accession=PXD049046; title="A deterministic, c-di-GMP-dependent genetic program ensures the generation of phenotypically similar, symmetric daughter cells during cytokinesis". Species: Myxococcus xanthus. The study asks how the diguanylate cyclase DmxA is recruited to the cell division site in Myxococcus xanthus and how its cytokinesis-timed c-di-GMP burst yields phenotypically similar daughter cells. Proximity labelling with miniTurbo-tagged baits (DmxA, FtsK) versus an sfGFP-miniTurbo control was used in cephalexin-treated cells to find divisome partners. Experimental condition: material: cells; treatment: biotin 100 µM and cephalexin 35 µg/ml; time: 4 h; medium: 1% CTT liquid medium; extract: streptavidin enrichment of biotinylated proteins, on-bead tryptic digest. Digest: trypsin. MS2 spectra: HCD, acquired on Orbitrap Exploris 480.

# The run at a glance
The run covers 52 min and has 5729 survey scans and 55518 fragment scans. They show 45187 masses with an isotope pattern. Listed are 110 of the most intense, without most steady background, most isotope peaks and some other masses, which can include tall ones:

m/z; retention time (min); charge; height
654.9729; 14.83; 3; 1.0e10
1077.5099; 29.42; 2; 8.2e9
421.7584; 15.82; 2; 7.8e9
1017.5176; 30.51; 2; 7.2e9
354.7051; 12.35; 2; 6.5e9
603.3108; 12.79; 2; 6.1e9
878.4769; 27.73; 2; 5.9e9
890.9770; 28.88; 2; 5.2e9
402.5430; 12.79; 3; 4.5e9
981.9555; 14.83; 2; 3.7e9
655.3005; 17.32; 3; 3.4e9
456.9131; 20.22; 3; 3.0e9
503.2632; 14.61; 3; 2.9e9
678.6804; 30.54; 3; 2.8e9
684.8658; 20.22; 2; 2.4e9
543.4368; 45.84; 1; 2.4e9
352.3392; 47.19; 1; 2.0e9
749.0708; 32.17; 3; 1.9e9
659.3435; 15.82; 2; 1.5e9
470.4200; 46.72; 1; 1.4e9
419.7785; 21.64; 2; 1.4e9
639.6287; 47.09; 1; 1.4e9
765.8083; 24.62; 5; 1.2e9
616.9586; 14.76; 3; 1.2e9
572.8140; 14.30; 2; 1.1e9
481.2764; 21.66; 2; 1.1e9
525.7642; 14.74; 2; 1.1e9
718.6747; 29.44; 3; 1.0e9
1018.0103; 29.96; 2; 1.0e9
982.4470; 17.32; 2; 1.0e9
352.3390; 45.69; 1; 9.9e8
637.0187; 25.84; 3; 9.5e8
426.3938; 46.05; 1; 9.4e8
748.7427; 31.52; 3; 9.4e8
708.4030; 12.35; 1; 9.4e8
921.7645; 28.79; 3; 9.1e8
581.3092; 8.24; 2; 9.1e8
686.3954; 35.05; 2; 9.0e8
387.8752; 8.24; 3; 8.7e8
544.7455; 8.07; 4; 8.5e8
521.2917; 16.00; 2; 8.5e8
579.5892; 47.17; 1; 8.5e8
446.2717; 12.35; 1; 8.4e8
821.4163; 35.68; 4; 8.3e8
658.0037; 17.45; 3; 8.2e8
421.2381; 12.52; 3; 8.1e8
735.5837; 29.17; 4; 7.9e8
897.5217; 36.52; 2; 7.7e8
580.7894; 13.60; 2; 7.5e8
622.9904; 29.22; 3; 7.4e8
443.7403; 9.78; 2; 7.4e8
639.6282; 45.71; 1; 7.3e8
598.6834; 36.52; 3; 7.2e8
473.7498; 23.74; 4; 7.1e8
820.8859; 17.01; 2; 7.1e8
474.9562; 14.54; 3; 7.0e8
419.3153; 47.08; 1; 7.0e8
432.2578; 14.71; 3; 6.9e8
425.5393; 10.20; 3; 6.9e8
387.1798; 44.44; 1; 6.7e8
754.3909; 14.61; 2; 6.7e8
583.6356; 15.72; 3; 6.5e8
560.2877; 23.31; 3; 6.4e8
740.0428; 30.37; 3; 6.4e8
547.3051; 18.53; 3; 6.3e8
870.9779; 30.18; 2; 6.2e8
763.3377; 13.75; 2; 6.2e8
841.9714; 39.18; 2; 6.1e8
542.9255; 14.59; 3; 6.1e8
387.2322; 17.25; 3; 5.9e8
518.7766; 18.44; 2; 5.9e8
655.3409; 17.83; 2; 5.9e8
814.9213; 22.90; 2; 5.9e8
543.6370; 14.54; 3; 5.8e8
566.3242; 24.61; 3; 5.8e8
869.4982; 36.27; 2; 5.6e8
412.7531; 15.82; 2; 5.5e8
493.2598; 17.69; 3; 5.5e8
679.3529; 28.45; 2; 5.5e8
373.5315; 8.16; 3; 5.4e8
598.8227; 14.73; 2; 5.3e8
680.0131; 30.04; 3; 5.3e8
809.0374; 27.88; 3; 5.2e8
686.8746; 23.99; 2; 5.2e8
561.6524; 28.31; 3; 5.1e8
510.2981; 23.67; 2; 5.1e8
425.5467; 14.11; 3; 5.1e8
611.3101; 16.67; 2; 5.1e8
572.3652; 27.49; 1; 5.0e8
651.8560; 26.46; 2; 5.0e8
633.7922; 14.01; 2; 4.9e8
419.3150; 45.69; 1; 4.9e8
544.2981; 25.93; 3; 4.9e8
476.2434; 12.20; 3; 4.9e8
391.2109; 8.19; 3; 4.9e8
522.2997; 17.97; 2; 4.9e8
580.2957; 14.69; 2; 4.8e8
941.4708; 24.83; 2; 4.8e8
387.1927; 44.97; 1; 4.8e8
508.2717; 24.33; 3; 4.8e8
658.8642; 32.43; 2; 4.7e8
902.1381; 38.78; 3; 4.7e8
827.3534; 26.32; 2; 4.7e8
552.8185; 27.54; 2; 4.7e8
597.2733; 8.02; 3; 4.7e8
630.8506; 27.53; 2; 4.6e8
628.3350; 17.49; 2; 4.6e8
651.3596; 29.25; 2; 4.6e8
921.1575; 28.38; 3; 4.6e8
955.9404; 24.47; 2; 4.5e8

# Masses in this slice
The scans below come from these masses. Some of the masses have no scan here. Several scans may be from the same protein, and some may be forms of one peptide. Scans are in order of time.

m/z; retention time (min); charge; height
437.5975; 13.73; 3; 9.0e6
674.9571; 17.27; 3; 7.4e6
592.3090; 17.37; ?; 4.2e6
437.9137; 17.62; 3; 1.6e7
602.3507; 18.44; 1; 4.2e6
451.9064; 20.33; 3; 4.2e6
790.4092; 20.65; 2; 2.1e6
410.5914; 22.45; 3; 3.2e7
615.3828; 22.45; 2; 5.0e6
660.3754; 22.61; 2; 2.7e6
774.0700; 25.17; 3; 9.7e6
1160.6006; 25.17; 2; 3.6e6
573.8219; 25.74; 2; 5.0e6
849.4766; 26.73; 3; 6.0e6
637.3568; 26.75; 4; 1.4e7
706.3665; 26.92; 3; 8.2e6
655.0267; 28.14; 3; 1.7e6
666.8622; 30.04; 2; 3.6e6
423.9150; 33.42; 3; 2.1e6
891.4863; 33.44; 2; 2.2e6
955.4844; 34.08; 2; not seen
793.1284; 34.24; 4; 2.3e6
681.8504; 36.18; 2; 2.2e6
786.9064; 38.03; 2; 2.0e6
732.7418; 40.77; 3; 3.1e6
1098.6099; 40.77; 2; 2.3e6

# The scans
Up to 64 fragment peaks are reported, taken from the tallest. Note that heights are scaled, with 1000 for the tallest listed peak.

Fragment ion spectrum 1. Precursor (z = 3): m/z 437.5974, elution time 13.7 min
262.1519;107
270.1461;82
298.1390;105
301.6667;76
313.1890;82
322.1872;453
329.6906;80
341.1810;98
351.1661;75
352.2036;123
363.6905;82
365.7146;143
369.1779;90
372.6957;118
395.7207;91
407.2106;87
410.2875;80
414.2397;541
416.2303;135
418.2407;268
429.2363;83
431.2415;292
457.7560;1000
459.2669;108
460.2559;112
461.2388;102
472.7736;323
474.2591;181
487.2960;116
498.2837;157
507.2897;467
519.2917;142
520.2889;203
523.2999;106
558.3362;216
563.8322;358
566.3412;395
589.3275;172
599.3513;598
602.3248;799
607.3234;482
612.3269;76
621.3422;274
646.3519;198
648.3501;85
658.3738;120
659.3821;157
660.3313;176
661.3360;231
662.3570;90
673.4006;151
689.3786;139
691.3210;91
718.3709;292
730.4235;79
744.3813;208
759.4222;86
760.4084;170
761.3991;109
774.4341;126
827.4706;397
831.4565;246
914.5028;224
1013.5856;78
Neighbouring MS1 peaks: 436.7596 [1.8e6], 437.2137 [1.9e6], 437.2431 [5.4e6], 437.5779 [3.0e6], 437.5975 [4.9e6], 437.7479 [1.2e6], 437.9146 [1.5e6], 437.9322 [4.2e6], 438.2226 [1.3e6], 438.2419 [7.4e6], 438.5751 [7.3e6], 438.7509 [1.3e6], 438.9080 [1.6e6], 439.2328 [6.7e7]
Matches:
1. IAIVSPKPQTTR [very high, 99%]
Protein: GTPase Era (era, Q1D5X6)
Peak annotations: y_5^2+ 301.67 | int(SPK) 313.19 | y_6^2+ 365.71 | y_7^2+ 414.24 | y_8^2+ 457.76 | y_9-H2O^2+ 498.28 | y_9^2+ 507.29 | y_10^2+ 563.83 | y_11^2+ 599.35 | y_5 602.32 | y_6 730.42 | y_7 827.47 | y_8 914.50
Probably co-isolated: RAPLQHSLMTR, charge 3, m/z 437.24; its peaks: y_4 520.29 | b_5 566.34 | y_5 607.32 | y_6 744.38

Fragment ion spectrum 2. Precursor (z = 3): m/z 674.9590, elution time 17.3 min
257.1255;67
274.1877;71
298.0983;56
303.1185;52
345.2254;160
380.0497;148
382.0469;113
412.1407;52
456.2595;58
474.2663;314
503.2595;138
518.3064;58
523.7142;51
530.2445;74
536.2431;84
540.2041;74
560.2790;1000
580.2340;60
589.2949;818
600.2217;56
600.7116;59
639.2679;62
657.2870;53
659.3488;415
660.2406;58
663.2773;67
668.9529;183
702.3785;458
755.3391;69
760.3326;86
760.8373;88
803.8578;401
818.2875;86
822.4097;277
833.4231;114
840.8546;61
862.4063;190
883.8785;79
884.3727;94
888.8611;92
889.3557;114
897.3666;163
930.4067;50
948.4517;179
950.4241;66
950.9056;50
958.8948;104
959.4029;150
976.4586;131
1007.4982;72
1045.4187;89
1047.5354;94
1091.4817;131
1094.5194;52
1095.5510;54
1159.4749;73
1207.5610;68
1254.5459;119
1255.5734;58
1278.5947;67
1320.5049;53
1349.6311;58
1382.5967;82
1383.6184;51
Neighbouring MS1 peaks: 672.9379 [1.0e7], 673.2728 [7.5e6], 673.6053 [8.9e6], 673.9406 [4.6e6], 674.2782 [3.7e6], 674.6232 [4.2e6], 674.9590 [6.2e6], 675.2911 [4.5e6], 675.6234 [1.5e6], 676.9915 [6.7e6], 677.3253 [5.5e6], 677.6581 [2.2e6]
Matches:
1. QQC[Carbamidomethyl]PC[Carbamidomethyl]AAC[Carbamidomethyl]VDEWTNKR [very high, 99%]
Protein: Gamma-butyrobetaine hydroxylase-like N-terminal domain-containing protein (MXAN_2060, Q1DAN4)
Peak annotations: b_2 257.13 | y_4 518.31 | y_13^3+ 536.24 | precursor-H2O^3+ 668.95 | y_12^2+ 755.34 | y_13^2+ 803.86 | y_6 833.42 | y_14^2+ 883.88 | y_14^2+ 13C 884.37 | y_7 948.45 | y_8 1047.54 | y_9 1207.56 | y_10 1278.59 | y_11 1349.63

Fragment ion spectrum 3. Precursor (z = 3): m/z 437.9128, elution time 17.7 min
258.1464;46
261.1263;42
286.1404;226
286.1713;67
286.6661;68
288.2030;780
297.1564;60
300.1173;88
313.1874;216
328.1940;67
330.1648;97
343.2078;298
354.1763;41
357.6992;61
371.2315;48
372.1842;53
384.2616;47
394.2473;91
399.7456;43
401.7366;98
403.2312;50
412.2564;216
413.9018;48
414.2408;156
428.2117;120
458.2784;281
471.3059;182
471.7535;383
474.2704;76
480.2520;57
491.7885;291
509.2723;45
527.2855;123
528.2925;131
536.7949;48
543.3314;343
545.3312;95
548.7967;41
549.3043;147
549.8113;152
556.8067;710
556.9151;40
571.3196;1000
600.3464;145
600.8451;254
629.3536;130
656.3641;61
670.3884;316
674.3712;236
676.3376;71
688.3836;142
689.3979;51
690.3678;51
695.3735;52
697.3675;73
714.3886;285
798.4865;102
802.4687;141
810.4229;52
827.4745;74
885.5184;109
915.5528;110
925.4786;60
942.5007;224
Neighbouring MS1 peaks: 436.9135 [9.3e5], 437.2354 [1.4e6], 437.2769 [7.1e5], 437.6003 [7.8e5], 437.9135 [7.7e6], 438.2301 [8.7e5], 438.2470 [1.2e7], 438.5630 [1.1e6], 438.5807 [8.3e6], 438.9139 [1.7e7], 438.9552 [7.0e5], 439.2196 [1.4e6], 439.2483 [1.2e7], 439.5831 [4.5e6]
Matches:
1. TLDPSKVPADLR [very high, 99%]
Protein: Gamma-butyrobetaine hydroxylase-like N-terminal domain-containing protein (MXAN_2060, Q1DAN4)
Peak annotations: y_2 288.20 | int(DPS) 300.12 | int(PSK) 313.19 | y_9^3+ 328.19 | b_3 330.16 | y_7^2+ 399.75 | y_3 403.23 | int(PSKV) 412.26 | int(DPSK) 428.21 | y_4 474.27 | y_9^2+ 491.79 | y_10^2+ 549.30 | y_10^2+ 13C 549.81 | y_5 571.32 | precursor^2+ 656.36 | y_6 670.39 | y_7 798.49 | y_8 885.52

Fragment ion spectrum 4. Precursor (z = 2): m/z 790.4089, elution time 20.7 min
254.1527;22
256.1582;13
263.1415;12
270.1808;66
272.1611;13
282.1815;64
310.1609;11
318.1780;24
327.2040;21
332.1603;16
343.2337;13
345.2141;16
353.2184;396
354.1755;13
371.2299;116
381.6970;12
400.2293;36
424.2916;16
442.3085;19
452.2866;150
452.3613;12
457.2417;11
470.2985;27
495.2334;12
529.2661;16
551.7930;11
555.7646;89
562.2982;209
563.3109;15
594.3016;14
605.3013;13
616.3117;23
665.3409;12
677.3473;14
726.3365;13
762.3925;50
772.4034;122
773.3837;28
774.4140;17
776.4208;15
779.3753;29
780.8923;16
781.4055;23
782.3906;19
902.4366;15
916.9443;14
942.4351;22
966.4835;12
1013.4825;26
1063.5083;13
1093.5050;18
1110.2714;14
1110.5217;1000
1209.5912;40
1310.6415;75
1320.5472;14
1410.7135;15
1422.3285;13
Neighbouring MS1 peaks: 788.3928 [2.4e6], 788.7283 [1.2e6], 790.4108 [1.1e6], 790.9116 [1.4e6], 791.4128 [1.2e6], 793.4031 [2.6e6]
Matches:
1. AVVTVPAYYSEPQR [very high, 99%]
Protein: TIGR02266 family protein (HNV28_32550, A0A7Y4MVS7)
Peak annotations: b_3 270.18 | int(PAY) 332.16 | a_4 343.23 | b_4-H2O 353.22 | b_4 371.23 | y_3 400.23 | b_5-H2O 452.29 | b_5 470.30 | y_4 529.27 | y_9^2+ 555.76 | y_10^2+ 605.30 | y_5 616.31 | y_6 779.38 | precursor-H2O^2+ 781.41 | y_7 942.44 | y_8 1013.48 | y_9-NH3 1093.51 | y_9 1110.52 | y_10 1209.59 | y_11 1310.64

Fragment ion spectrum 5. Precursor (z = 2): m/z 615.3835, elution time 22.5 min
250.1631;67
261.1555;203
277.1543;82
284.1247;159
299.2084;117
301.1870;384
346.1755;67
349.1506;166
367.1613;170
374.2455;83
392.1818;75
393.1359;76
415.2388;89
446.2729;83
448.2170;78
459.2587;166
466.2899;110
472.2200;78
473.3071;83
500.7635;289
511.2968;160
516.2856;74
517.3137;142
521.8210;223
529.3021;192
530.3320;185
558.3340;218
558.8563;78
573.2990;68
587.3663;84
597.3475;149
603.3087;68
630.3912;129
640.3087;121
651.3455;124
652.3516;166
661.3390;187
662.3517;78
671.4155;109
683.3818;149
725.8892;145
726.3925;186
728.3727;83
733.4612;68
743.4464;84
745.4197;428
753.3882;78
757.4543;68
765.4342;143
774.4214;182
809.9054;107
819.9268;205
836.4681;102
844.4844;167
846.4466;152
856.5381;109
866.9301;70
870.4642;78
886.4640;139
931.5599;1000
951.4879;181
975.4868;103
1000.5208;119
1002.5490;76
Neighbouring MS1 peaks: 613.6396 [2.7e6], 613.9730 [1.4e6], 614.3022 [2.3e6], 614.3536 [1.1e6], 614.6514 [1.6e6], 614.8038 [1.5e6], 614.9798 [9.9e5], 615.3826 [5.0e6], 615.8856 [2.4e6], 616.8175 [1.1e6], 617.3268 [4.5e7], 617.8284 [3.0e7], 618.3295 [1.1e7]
Matches:
1. IGKPTFLVINK [very high, 99%]
Protein: GTPase Era (era, Q1D5X6)
Peak annotations: y_2 261.16 | b_3 299.21 | int(PTF) 346.18 | y_3 374.25 | int(PTFL) 459.26 | y_8^2+ 466.29 | y_4 473.31 | y_9-NH3^2+ 521.82 | y_9^2+ 530.33 | int(PTFLVI) 671.42 | y_6 733.46 | b_7 757.45 | b_8 856.54 | y_8 931.56

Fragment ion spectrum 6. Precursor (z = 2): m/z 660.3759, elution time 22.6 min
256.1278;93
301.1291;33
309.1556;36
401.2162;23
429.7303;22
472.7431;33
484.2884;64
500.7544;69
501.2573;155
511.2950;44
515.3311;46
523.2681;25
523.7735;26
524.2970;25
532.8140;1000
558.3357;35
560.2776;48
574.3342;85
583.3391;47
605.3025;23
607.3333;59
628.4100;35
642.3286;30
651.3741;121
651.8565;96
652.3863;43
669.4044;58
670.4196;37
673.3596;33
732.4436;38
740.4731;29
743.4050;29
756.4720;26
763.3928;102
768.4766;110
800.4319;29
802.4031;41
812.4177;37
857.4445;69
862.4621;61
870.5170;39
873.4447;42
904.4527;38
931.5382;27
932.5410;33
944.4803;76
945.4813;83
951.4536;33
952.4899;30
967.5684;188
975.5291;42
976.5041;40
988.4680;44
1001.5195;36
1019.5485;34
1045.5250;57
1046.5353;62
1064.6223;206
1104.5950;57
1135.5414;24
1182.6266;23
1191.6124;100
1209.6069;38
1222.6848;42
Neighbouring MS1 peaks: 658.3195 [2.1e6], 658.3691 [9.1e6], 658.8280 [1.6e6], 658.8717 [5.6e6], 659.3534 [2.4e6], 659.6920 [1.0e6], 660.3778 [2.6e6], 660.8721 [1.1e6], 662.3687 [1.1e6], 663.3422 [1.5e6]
Matches:
1. PGTPPNQLGGLIR [very high, 99%]
Protein: GTPase Era (era, Q1D5X6)
Peak annotations: b_3 256.13 | int(PPN) 309.16 | y_9^2+ 484.29 | y_5 515.33 | y_10-NH3^2+ 524.30 | y_10^2+ 532.81 | y_11-H2O^2+ 574.33 | y_11^2+ 583.34 | y_6 628.41 | precursor-H2O^2+ 651.37 | precursor-NH3^2+ 651.86 | y_7 756.47 | y_8 870.52 | y_9 967.57 | y_10 1064.62 | y_12 1222.68

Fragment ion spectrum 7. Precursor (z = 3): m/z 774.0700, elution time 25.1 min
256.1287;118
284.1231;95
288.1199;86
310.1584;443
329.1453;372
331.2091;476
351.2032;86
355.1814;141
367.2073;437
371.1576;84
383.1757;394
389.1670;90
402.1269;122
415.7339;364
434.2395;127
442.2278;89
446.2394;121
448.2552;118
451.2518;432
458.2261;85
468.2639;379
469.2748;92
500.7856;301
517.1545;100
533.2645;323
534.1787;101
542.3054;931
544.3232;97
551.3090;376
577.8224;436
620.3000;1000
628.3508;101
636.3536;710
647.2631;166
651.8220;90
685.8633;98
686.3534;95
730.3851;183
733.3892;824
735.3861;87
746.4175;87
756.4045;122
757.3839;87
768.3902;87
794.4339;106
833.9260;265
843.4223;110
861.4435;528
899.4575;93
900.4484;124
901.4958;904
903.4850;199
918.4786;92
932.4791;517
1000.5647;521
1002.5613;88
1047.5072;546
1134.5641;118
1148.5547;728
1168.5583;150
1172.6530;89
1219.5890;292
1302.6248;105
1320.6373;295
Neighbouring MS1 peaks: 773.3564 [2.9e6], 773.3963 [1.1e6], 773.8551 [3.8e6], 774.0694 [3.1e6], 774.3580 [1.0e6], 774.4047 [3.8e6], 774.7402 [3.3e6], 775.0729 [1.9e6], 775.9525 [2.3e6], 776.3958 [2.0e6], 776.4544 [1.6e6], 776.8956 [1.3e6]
Matches:
1. IK[Biotin]PAPPAVTATDAQLSSDGVR [low, 55%]
Protein: Gamma-butyrobetaine hydroxylase-like N-terminal domain-containing protein (MXAN_2060, Q1DAN4), if the peptide is right
Peak annotations: int(ATD) 288.12 | y_3 331.21 | b_5^2+ 367.21 | int(TATD) 389.17 | b_6^2+ 415.73 | int(PAPPA) 434.24 | y_4 446.24 | b_7^2+ 451.25 | y_9-NH3^2+ 458.23 | b_2 468.26 | b_8^2+ 500.79 | y_5 533.26 | b_9-H2O^2+ 542.31 | b_9^2+ 551.31 | b_10-H2O^2+ 577.82 | y_6 620.30 | b_11-H2O^2+ 628.35 | b_4 636.35 | y_13-H2O^2+ 651.82 | b_12-H2O^2+ 685.86 | b_12-NH3^2+ 686.35 | b_13^2+ 730.39 | y_7 733.39 | precursor-NH3^3+ 768.39 | y_17-H2O^2+ 833.93 | y_8 861.44 | b_7 901.50 | y_9 932.48 | b_8 1000.56 | y_10 1047.51 | y_11 1148.55 | b_10 1172.65 | y_12 1219.59 | y_13-H2O 1302.62 | y_13 1320.64

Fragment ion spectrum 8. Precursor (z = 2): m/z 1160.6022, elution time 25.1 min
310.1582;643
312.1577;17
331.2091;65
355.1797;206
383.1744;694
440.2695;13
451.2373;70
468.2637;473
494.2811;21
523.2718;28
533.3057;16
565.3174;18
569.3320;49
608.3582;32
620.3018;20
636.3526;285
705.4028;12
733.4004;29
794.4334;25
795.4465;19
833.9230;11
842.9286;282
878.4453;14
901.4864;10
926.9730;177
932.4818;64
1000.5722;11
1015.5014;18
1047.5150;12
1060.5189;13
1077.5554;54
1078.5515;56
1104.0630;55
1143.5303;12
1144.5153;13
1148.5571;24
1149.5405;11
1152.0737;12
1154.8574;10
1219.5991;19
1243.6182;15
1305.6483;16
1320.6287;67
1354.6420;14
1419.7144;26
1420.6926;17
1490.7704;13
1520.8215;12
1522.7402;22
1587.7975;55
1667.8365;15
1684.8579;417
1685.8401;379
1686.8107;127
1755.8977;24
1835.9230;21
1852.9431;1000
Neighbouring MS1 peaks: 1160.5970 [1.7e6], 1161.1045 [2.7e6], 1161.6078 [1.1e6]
Matches:
1. IK[Biotin]PAPPAVTATDAQLSSDGVR [high, 90%]
Protein: Gamma-butyrobetaine hydroxylase-like N-terminal domain-containing protein (MXAN_2060, Q1DAN4)
Peak annotations: y_3 331.21 | a_2 440.27 | b_2-NH3 451.24 | b_2 468.26 | int(K[Biotin]PA) 523.27 | int(PAPPAV) 533.31 | b_3 565.32 | a_4 608.36 | y_6 620.30 | b_4 636.35 | b_5 733.40 | y_17-H2O^2+ 833.92 | y_17^2+ 842.93 | y_18^2+ 878.45 | b_7 901.49 | y_19^2+ 926.97 | y_9 932.48 | b_8 1000.57 | b_19-NH3^2+ 1015.50 | y_10 1047.52 | y_20^2+ 1104.06 | y_11 1148.56 | precursor-NH3^2+ 1152.07 | y_12 1219.60 | y_13 1320.63 | y_14 1419.71 | y_15 1490.77 | b_14 1587.80 | y_17-NH3 1667.84 | y_17 1684.86 | y_18 1755.90 | y_19-NH3 1835.92 | y_19 1852.94

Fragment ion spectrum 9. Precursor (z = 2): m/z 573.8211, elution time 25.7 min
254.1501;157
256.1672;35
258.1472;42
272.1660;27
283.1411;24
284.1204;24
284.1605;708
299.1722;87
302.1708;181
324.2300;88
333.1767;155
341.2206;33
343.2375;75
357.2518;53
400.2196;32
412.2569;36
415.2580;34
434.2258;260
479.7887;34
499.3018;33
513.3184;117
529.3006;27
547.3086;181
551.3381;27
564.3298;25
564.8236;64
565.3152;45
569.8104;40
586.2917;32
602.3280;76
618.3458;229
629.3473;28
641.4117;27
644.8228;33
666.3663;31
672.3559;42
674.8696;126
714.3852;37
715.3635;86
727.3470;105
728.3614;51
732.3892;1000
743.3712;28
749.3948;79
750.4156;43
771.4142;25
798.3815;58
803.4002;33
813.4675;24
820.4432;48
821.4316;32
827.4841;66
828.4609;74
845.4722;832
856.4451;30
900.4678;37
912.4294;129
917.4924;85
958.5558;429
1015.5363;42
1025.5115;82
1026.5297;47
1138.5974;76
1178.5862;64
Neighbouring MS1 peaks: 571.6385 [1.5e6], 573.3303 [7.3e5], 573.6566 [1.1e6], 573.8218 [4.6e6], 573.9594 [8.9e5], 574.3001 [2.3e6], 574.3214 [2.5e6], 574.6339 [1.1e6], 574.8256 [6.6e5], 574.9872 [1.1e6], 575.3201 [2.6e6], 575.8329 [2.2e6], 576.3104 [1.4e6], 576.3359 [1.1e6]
Matches:
1. STLLNALTGEK [very high, 99%]
Protein: GTPase Era (era, Q1D5X6)
Peak annotations: y_2-H2O 258.15 | b_3-H2O 284.16 | int(LNA) 299.17 | b_3 302.17 | y_3 333.18 | int(LLN) 341.22 | int(NALT) 400.22 | int(LLNA) 412.26 | b_4 415.26 | y_4 434.23 | b_5 529.30 | y_5 547.31 | y_6 618.35 | y_7-H2O 714.39 | y_7-NH3 715.36 | y_7 732.39 | y_8 845.47 | y_9 958.56

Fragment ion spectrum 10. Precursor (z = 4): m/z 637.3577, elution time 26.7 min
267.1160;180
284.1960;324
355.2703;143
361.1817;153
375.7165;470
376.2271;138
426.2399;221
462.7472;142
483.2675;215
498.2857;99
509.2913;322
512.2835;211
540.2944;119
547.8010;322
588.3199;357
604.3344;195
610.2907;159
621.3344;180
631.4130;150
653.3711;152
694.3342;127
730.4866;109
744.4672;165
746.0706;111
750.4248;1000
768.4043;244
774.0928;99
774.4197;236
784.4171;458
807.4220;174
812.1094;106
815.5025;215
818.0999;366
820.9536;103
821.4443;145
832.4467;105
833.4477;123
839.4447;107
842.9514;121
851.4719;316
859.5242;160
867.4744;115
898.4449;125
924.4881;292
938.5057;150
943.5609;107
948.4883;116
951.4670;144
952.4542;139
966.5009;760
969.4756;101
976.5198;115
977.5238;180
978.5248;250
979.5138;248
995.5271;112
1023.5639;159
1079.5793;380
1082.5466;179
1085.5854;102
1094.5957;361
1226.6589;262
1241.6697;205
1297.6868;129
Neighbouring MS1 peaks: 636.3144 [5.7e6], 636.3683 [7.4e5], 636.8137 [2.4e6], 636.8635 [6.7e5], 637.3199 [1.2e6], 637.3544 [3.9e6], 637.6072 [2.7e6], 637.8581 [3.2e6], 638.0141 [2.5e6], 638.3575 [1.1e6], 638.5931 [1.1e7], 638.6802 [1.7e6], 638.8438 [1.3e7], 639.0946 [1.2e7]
Matches:
1. ILGVVTRPEGQVAFIDTPGIHQAK [high, 90%]
Protein: GTPase Era (era, Q1D5X6)
Peak annotations: b_3 284.20 | y_7^2+ 375.72 | y_8^2+ 426.24 | y_4 483.27 | y_10^2+ 540.29 | y_6 653.37 | y_7 750.42 | y_8 851.47 | y_9-H2O 948.49 | y_9 966.50 | b_20-H2O^2+ 1023.56 | y_10 1079.58 | y_11 1226.66 | y_12 1297.69

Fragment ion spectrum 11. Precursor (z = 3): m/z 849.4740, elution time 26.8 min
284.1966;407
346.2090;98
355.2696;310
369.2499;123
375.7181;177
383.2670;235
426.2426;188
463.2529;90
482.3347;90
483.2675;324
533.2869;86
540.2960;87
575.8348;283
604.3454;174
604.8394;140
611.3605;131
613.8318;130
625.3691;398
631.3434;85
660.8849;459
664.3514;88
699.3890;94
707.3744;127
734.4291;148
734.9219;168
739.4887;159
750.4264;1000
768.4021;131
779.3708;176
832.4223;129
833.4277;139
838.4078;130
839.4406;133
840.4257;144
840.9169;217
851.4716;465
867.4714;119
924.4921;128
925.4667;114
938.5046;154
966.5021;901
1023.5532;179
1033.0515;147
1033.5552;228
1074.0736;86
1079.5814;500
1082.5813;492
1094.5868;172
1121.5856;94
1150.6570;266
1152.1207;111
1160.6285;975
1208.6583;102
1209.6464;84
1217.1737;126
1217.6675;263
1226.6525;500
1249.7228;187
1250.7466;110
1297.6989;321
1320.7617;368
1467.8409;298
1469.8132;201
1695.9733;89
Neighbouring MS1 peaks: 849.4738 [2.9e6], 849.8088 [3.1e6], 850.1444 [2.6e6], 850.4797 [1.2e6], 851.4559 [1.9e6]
Same neutral mass as scan 10, in a different charge state and at about the same time. Shared peaks include scan 10's y_7^2+, y_8, y_8^2+, y_9, y_10, y_10^2+, y_11 and y_12.
Matches:
1. ILGVVTRPEGQVAFIDTPGIHQAK [very high, 99%]
Protein: GTPase Era (era, Q1D5X6)
Peak annotations: b_3 284.20 | y_3 346.21 | a_4 355.27 | int(LGVV) 369.25 | y_7^2+ 375.72 | b_4 383.27 | y_8^2+ 426.24 | b_5 482.33 | y_4 483.27 | int(PGIHQ) 533.29 | y_10^2+ 540.30 | b_11^2+ 575.83 | y_11^2+ 613.83 | b_12^2+ 625.37 | b_13^2+ 660.88 | b_14^2+ 734.43 | b_7 739.49 | y_7 750.43 | y_8 851.47 | y_9 966.50 | y_19^2+ 1033.05 | y_19^2+ 13C 1033.56 | y_20-NH3^2+ 1074.07 | y_10 1079.58 | y_20^2+ 1082.58 | b_11 1150.66 | y_22-NH3^2+ 1152.12 | y_22^2+ 1160.63 | y_11-H2O 1208.66 | y_11-NH3 1209.65 | y_23^2+ 1217.17 | y_23^2+ 13C 1217.67 | y_11 1226.65 | b_12 1249.72 | y_12 1297.70 | b_13 1320.76 | b_14 1467.84 | b_16 1695.97

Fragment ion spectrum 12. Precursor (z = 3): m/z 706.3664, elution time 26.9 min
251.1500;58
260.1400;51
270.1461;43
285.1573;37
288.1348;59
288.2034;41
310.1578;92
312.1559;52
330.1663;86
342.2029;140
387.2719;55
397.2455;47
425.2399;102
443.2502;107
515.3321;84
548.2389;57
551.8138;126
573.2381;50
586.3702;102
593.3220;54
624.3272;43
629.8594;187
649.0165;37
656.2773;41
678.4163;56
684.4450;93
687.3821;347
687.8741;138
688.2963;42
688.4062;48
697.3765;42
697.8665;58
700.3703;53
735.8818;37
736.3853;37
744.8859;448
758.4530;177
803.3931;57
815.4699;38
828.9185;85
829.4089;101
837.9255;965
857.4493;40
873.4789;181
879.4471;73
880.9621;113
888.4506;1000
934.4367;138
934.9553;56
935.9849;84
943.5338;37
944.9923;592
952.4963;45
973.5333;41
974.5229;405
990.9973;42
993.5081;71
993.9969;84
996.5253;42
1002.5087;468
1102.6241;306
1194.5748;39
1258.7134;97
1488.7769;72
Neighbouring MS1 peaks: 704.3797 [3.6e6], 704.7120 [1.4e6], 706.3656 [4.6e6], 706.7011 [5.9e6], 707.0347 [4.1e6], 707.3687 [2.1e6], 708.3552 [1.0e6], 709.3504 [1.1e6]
Matches:
1. LDLTWDDGVKTDATAQVLR [very high, 99%]
Protein: Gamma-butyrobetaine hydroxylase-like N-terminal domain-containing protein (MXAN_2060, Q1DAN4)
Peak annotations: int(TW-CO) 260.14 | int(TW) 288.13 | y_2 288.20 | int(DLT-H2O) 312.16 | int(DLT) 330.17 | b_3 342.20 | y_3 387.27 | b_4-H2O 425.24 | b_4 443.25 | y_4 515.33 | y_10^2+ 551.81 | y_5 586.37 | y_12^2+ 629.86 | precursor-H2O^3+ 700.37 | y_14-H2O^2+ 735.88 | y_14-H2O^2+ 13C 736.39 | y_14^2+ 744.89 | y_7 758.45 | y_15-H2O^2+ 828.92 | y_15-NH3^2+ 829.41 | y_15^2+ 837.93 | y_8 873.48 | y_16-H2O^2+ 879.45 | y_16^2+ 888.45 | y_17-H2O^2+ 935.98 | y_17^2+ 944.99 | y_9 974.52 | y_18-H2O^2+ 993.51 | y_18-NH3^2+ 994.00 | y_18^2+ 1002.51 | y_10 1102.62 | y_12 1258.71 | y_14 1488.78

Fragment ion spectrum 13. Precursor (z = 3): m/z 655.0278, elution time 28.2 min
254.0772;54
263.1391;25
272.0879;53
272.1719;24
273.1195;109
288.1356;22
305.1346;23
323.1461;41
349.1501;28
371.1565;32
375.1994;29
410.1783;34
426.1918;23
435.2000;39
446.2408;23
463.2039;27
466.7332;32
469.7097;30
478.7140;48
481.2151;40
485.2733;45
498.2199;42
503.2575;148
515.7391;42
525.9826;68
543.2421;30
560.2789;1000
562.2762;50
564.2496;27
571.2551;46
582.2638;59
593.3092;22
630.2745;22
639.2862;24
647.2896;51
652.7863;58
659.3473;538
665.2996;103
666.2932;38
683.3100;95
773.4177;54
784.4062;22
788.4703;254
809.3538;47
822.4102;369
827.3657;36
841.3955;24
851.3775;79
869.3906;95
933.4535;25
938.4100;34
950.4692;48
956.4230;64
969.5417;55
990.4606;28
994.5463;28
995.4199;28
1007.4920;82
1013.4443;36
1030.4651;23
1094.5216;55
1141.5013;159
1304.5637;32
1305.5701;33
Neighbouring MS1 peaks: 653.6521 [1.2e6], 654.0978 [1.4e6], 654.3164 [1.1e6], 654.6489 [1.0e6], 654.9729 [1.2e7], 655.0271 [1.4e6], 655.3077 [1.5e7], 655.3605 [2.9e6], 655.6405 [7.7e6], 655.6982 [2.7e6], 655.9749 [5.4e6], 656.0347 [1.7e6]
Matches:
1. LKPMAGGEPIPVALDEVAR [low, 60%]
Protein: Histidine--tRNA ligase (hisS, A0AAE6G0K8), if the peptide is right
Peak annotations: y_9^2+ 485.27 | y_7 773.42 | b_8 784.41 | y_9 969.54 | b_10 994.55
Probably co-isolated: NAHSATTWSGQYVGGAEAR, charge 3, m/z 654.97; its peaks: b_3 323.15 | y_3 375.20 | b_4 410.18 | y_4 446.24 | b_5 481.22 | y_5 503.26 | y_6 560.28 | b_6 582.26 | y_7 659.35 | b_7 683.31 | y_8 822.41 | b_8 869.39 | y_9 950.47 | b_9 956.42 | y_10 1007.49 | b_10 1013.44 | y_11 1094.52 | b_11 1141.50 | b_12 1304.56

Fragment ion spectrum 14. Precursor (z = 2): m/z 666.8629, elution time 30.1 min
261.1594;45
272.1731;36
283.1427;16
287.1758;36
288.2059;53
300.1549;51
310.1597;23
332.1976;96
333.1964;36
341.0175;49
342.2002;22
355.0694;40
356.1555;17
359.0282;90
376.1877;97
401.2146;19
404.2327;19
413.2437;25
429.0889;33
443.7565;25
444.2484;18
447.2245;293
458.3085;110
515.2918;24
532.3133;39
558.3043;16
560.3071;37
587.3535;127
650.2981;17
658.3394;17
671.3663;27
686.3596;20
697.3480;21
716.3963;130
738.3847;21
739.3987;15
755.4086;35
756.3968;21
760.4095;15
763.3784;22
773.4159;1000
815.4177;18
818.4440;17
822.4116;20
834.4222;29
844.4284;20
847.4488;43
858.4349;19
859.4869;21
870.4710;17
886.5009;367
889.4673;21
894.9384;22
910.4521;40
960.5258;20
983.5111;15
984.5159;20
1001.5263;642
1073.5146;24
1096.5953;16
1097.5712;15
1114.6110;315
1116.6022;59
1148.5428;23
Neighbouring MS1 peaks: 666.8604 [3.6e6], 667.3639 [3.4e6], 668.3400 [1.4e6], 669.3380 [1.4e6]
Matches:
1. AFLDIGEEGLIR [very high, 99%]
Protein: Two-component system response regulator (BHS09_20835, A0AAE6G1J3)
Peak annotations: int(FL) 261.16 | y_2 288.21 | int(IGE) 300.15 | b_3 332.20 | int(LDI) 342.20 | int(FLD) 376.19 | y_8^2+ 443.76 | b_4 447.22 | y_4 458.31 | a_5 532.31 | b_5 560.31 | y_5 587.35 | y_6 716.40 | y_7-H2O 755.41 | y_7-NH3 756.40 | y_7 773.42 | y_8 886.50 | y_9-H2O 983.51 | y_9 1001.53 | y_10-H2O 1096.60 | y_10 1114.61
Probably co-isolated: NFYFLEMNTR, charge 2, m/z 667.81; its peaks: y_5 650.30 | y_6 763.38 | y_7 910.45 | y_8 1073.51

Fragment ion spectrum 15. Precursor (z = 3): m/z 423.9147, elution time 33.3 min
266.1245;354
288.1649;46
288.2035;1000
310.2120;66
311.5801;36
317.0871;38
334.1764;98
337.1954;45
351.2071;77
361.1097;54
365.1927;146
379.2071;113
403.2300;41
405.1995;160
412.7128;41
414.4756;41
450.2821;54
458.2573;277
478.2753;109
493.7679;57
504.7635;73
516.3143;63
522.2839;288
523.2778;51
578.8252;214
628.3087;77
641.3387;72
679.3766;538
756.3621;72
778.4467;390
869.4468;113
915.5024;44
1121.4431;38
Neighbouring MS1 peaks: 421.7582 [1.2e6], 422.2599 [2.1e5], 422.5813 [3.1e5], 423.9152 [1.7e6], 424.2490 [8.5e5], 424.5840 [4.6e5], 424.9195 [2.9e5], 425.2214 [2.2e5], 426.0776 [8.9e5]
Matches:
1. LLGAHVYLDLR [very high, 99%]
Protein: GTPase Era (era, Q1D5X6)
Peak annotations: int(GAH) 266.12 | y_2 288.20 | int(GAHV) 365.19 | int(LGAH) 379.21 | y_3 403.23 | y_7^2+ 458.26 | y_8^2+ 493.77 | y_4 516.31 | y_9^2+ 522.28 | y_10^2+ 578.83 | y_5 679.38 | y_6 778.45 | y_7 915.50

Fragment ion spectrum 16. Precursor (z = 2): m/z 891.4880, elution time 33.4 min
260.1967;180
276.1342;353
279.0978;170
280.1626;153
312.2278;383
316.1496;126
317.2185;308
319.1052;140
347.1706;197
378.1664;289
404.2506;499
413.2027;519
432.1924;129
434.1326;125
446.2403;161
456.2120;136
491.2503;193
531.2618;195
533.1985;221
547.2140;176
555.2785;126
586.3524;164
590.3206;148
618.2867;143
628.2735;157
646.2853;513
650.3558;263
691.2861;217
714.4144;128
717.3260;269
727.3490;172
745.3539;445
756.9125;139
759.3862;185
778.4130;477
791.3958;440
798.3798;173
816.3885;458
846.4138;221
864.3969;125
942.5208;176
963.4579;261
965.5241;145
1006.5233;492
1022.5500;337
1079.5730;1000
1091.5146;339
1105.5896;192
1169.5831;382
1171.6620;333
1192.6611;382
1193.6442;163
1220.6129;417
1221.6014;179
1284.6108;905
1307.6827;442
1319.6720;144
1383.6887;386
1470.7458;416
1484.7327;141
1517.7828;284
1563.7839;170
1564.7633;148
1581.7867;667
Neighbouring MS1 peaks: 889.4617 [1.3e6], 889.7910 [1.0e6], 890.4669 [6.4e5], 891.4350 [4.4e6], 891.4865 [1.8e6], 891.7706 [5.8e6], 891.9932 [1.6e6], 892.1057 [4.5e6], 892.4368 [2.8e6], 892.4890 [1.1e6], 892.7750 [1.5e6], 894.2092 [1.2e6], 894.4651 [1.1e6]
Matches:
1. VLVYDLGGGTFDATILK [high, 90%]
Protein: TIGR02266 family protein (HNV28_32550, A0A7Y4MVS7)
Peak annotations: y_2 260.20 | b_3 312.23 | y_8-NH3^2+ 446.24 | b_5 590.32 | y_9 965.52 | y_10 1022.55 | y_11 1079.57 | y_12 1192.66 | y_13 1307.68 | y_14 1470.75
Probably co-isolated: VDTGC[Carbamidomethyl]IVAFQPTVDYDIQM[Oxidation]VSGIK, charge 3, m/z 891.44; its peaks: b_3 316.15 | y_3 317.22 | y_4 404.25 | b_5 533.20 | b_6 646.29 | y_6 650.36 | b_7 745.35 | y_7 778.41 | b_8 816.39 | b_9 963.46 | y_9 1006.52 | b_10 1091.51 | y_10 1169.58 | y_11 1284.61 | y_12 1383.69 | y_13 1484.73 | y_14 1581.79

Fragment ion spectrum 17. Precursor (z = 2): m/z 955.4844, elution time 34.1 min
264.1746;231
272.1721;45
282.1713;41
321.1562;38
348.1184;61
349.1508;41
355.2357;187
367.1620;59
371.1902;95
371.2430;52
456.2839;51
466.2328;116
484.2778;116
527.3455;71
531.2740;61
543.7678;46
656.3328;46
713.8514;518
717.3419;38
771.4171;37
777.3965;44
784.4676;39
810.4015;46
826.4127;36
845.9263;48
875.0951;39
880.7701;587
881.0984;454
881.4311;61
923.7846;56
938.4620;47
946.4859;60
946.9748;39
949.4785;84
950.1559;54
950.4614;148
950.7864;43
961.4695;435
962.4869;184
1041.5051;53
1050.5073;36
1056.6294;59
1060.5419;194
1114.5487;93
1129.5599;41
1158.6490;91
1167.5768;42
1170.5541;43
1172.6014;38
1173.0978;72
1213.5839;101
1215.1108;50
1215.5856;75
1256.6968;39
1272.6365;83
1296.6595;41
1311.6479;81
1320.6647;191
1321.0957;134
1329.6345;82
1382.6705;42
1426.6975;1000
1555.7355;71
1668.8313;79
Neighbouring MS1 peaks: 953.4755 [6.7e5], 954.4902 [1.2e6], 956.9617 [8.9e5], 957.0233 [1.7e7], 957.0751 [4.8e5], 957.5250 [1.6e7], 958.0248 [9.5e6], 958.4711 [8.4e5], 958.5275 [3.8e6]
Matches:
1. LQLEPGPDVPFWC[Carbamidomethyl]PVR [very high, 99%]
Protein: histidine kinase (MXAN_6223, Q1CZ19)
Peak annotations: b_3 355.24 | int(PGPD) 367.16 | y_3 371.24 | a_4 456.28 | int(PGPDV) 466.23 | b_4 484.28 | y_4 531.27 | y_12^2+ 713.85 | y_5 717.34 | y_14-NH3^2+ 826.41 | precursor-H2O^2+ 946.49 | precursor-NH3^2+ 946.97 | y_7 961.47 | y_8 1060.54 | y_10 1272.64 | y_11-H2O 1311.65 | y_11 1329.63 | y_12 1426.70 | y_13 1555.74 | y_14 1668.83

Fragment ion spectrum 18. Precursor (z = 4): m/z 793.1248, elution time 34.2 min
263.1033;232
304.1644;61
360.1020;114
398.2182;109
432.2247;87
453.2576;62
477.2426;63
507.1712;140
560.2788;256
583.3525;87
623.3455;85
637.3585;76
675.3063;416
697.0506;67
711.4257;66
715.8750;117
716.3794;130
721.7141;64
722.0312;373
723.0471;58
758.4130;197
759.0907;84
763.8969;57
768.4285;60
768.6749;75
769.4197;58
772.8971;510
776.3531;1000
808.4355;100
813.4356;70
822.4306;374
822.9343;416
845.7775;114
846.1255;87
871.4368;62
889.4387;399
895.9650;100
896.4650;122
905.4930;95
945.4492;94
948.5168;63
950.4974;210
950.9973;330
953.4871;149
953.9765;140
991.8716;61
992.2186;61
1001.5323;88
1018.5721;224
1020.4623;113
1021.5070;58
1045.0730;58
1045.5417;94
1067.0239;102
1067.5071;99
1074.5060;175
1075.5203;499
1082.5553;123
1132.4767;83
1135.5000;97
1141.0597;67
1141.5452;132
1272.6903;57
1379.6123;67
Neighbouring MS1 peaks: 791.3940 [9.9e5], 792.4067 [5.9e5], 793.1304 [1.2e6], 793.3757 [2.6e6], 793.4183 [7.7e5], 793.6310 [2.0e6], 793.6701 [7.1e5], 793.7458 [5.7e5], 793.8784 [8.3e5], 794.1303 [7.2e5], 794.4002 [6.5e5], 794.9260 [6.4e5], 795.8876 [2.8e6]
Matches:
1. LFHTVLGHLPEGENVFDEDMLTDQQER [very high, 99%]
Protein: GTPase Era (era, Q1D5X6)
Peak annotations: int(FD) 263.10 | y_2 304.16 | int(DED) 360.10 | b_3 398.22 | y_3 432.22 | b_8^2+ 453.26 | int(HLPE) 477.24 | int(FDED) 507.17 | y_4 560.28 | y_5 675.31 | b_6 711.43 | b_13^2+ 715.88 | b_13^2+ 13C 716.38 | b_14-H2O^2+ 763.90 | b_7 768.43 | b_14^2+ 772.90 | y_6 776.35 | b_15-H2O^2+ 813.44 | b_15^2+ 822.43 | b_15^2+ 13C 822.93 | y_7-H2O 871.44 | y_7 889.44 | b_16^2+ 895.97 | b_16^2+ 13C 896.47 | b_8 905.49 | b_17^2+ 953.49 | b_9 1018.57 | y_8 1020.46 | b_19^2+ 1075.52 | y_9 1135.50

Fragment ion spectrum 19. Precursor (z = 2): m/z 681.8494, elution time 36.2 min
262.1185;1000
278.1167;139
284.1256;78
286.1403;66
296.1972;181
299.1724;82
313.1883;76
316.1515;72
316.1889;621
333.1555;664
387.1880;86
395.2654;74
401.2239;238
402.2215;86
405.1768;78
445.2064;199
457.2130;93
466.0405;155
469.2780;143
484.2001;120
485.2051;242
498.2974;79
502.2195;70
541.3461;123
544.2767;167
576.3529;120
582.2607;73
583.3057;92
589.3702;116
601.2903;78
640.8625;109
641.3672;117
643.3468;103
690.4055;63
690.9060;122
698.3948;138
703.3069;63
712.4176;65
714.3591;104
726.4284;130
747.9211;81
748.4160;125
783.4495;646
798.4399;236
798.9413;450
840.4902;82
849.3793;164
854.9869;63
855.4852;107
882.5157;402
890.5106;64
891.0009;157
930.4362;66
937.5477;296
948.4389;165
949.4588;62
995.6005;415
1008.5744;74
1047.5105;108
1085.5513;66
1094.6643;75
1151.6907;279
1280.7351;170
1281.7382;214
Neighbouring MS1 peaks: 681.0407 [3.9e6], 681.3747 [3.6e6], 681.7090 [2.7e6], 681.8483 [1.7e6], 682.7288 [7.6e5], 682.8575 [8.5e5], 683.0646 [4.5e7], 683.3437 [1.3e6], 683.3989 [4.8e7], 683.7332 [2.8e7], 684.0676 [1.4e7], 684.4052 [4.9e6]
Matches:
1. QEFPFAEVVPIS [moderate, 70%]
Protein: GTPase Era (era, Q1D5X6), if the peptide is right
Peak annotations: y_3 316.19 | b_3 405.18 | b_4-NH3 485.21 | b_6-NH3 703.31 | b_7 849.38 | b_8-H2O 930.44 | b_8 948.44 | b_9 1047.51

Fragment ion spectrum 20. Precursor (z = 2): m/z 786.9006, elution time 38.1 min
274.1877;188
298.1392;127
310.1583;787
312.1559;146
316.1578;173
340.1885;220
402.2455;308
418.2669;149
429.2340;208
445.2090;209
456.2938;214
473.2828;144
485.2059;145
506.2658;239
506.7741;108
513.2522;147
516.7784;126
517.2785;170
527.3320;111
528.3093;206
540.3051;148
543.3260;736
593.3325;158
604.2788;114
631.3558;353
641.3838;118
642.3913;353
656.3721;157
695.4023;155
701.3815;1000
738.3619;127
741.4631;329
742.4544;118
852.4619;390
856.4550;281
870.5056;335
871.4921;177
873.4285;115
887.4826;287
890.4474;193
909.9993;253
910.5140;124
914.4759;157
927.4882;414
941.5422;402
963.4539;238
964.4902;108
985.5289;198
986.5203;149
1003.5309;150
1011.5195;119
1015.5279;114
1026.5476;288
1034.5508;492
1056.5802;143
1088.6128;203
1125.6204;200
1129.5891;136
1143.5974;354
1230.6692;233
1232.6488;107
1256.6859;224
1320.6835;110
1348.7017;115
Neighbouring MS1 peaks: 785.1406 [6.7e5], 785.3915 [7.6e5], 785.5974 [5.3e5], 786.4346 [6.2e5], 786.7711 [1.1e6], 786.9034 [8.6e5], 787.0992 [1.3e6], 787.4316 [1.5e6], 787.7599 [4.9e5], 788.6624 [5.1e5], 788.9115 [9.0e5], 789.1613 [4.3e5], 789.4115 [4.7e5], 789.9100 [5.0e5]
Matches:
1. [Gln->pyro-Glu]-QEFPFAEVVPISAR [high, 90%]
Protein: GTPase Era (era, Q1D5X6)
Peak annotations: b_4 485.21 | y_5 543.33 | y_11^2+ 593.33 | y_6 642.39 | y_7 741.46 | y_8 870.51 | y_9 941.54 | y_10 1088.61
Probably co-isolated: VDTLVITSWNPVFSVPADTGLK, charge 3, m/z 787.09; its peaks: y_4 418.27 | b_4 429.23 | b_6 641.38 | y_7 701.38 | y_9 887.48 | y_10 1034.55 | b_10 1129.59 | y_12 1230.67

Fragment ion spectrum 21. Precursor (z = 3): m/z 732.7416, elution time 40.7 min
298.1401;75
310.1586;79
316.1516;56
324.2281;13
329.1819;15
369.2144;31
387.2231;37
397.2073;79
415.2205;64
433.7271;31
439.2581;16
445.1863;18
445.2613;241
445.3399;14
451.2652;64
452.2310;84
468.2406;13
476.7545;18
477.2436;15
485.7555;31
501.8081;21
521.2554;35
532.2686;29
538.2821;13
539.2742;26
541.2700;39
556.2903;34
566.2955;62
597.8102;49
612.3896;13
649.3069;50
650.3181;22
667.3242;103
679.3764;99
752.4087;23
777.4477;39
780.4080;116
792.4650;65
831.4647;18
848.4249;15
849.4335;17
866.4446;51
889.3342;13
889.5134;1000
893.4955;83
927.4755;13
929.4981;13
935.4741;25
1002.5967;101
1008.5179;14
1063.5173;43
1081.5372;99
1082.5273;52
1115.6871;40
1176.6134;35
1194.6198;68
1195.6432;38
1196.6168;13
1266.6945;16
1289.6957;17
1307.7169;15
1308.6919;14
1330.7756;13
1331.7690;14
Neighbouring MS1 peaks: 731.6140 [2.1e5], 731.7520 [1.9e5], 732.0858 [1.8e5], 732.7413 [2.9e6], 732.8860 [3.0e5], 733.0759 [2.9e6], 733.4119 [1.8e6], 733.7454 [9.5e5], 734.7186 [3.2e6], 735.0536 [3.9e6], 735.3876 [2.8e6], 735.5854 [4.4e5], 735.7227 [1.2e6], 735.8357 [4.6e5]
Matches:
1. IDSVPK[Biotin]SQLLPLIDLYR [high, 90%]
Protein: GTPase Era (era, Q1D5X6)
Peak annotations: b_3-H2O 298.14 | b_3 316.15 | int(LLP) 324.23 | int(SQL) 329.18 | a_4 387.22 | b_4-H2O 397.21 | b_4 415.22 | b_6^2+ 433.73 | int(PLID) 439.26 | y_7^2+ 445.26 | y_3 451.27 | int(PK[Biotin]) 452.23 | b_7-H2O^2+ 468.24 | b_7^2+ 477.24 | y_8^2+ 501.81 | b_8-H2O^2+ 532.27 | b_8^2+ 541.27 | y_4 566.30 | b_9^2+ 597.81 | int(PK[Biotin]SQ) 667.32 | y_5 679.38 | int(PK[Biotin]SQL) 780.41 | y_6 792.47 | b_6-H2O 848.42 | b_6 866.44 | y_7 889.51 | int(PK[Biotin]SQLL) 893.50 | b_7-H2O 935.47 | y_8 1002.60 | b_8-H2O 1063.52 | b_8 1081.54 | y_9 1115.69 | b_9-H2O 1176.61 | b_9 1194.62 | b_10-H2O 1289.70 | b_10 1307.72 | y_11 1330.78 | y_11 13C 1331.77

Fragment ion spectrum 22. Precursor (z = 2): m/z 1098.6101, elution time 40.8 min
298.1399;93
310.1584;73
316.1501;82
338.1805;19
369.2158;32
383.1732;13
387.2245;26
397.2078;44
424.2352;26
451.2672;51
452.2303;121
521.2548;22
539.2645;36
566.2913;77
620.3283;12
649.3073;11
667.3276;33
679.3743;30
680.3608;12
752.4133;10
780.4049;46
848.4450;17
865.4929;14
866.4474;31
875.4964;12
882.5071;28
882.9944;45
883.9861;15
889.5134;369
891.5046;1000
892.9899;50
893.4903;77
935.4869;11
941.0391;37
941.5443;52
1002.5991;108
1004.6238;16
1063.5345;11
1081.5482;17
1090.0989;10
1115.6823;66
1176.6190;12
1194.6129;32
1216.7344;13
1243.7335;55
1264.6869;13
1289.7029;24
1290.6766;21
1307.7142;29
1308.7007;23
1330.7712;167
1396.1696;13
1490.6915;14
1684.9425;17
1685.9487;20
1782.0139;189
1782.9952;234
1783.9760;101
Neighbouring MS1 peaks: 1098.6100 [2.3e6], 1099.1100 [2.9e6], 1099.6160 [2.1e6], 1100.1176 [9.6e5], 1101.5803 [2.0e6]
The same neutral mass as scan 21, in a different charge state and at about the same time. Shared peaks include that scan's b_10, y_3, y_4, y_5, y_7, y_8, y_9 and y_11.
Matches:
1. IDSVPK[Biotin]SQLLPLIDLYR [high, 90%]
Protein: GTPase Era (era, Q1D5X6)
Peak annotations: b_3-H2O 298.14 | b_3 316.15 | y_2 338.18 | b_4-H2O 397.21 | int(PK[Biotin]-CO) 424.24 | y_3 451.27 | int(PK[Biotin]) 452.23 | int(PK[Biotin]S-H2O) 521.25 | int(PK[Biotin]S) 539.26 | y_4 566.29 | int(PK[Biotin]SQ) 667.33 | y_5 679.37 | int(PK[Biotin]SQL) 780.40 | b_6-H2O 848.45 | b_6 866.45 | y_13-H2O^2+ 882.51 | y_13-NH3^2+ 882.99 | y_7 889.51 | y_13^2+ 891.50 | int(PK[Biotin]SQLL) 893.49 | y_14^2+ 941.04 | y_14^2+ 13C 941.54 | y_8 1002.60 | b_8-H2O 1063.53 | b_8 1081.55 | precursor-NH3^2+ 1090.10 | y_9 1115.68 | b_9-H2O 1176.62 | b_9 1194.61 | y_10 1243.73 | b_10-H2O 1289.70 | b_10-NH3 1290.68 | b_10 1307.71 | y_11 1330.77 | y_12 1684.94 | y_12 13C 1685.95 | y_13 1782.01

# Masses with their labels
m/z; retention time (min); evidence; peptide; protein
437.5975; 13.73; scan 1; IAIVSPKPQTTR; era
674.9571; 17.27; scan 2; QQC[Carbamidomethyl]PC[Carbamidomethyl]AAC[Carbamidomethyl]VDEWTNKR; Gamma-butyrobetaine hydroxylase-like N-terminal domain-containing protein (Q1DAN4)
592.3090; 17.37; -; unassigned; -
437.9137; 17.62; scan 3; TLDPSKVPADLR; Gamma-butyrobetaine hydroxylase-like N-terminal domain-containing protein (Q1DAN4)
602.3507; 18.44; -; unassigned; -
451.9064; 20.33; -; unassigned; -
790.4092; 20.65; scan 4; AVVTVPAYYSEPQR; TIGR02266 family protein (A0A7Y4MVS7)
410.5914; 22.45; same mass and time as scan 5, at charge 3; IGKPTFLVINK; era
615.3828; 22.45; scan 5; IGKPTFLVINK; era
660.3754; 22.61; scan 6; PGTPPNQLGGLIR; era
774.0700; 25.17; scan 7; IK[Biotin]PAPPAVTATDAQLSSDGVR (uncertain); Gamma-butyrobetaine hydroxylase-like N-terminal domain-containing protein (Q1DAN4), if the peptide is right
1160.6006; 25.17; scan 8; IK[Biotin]PAPPAVTATDAQLSSDGVR; Gamma-butyrobetaine hydroxylase-like N-terminal domain-containing protein (Q1DAN4)
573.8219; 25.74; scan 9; STLLNALTGEK; era
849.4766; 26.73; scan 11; ILGVVTRPEGQVAFIDTPGIHQAK; era
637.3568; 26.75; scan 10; ILGVVTRPEGQVAFIDTPGIHQAK; era
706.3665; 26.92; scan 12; LDLTWDDGVKTDATAQVLR; Gamma-butyrobetaine hydroxylase-like N-terminal domain-containing protein (Q1DAN4)
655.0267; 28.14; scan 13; LKPMAGGEPIPVALDEVAR (uncertain); hisS, if the peptide is right
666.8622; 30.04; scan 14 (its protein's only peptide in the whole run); AFLDIGEEGLIR; Two-component system response regulator (A0AAE6G1J3) (rests on one peptide)
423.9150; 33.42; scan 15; LLGAHVYLDLR; era
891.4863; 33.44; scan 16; VLVYDLGGGTFDATILK; TIGR02266 family protein (A0A7Y4MVS7)
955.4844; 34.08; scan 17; LQLEPGPDVPFWC[Carbamidomethyl]PVR; histidine kinase (Q1CZ19)
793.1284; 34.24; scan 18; LFHTVLGHLPEGENVFDEDMLTDQQER; era
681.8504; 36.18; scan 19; QEFPFAEVVPIS (uncertain); era, if the peptide is right
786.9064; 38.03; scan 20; [Gln->pyro-Glu]-QEFPFAEVVPISAR; era
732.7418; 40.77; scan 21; IDSVPK[Biotin]SQLLPLIDLYR; era
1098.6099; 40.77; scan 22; IDSVPK[Biotin]SQLLPLIDLYR; era

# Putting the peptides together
- Scans 1, 5, 6, 9, 10, 11, 15, 18, 20, 21 and 22: 9 peptides of GTPase Era (era, Q1D5X6). These scans cover residues 23-45, 48-71, 120-161, 169-195, 234-246 and 284-294 of its 314 residues. Scan 19 may belong here too.
- Scans 2, 3, 8 and 12: 4 peptides of Gamma-butyrobetaine hydroxylase-like N-terminal domain-containing protein (MXAN_2060, Q1DAN4). These scans cover residues 7-74 of its 112 residues. Scan 7 may belong here too.
- Scans 4 and 16: 2 peptides of TIGR02266 family protein (HNV28_32550, A0A7Y4MVS7). These scans cover residues 766-779 and 817-833 of its 1173 residues.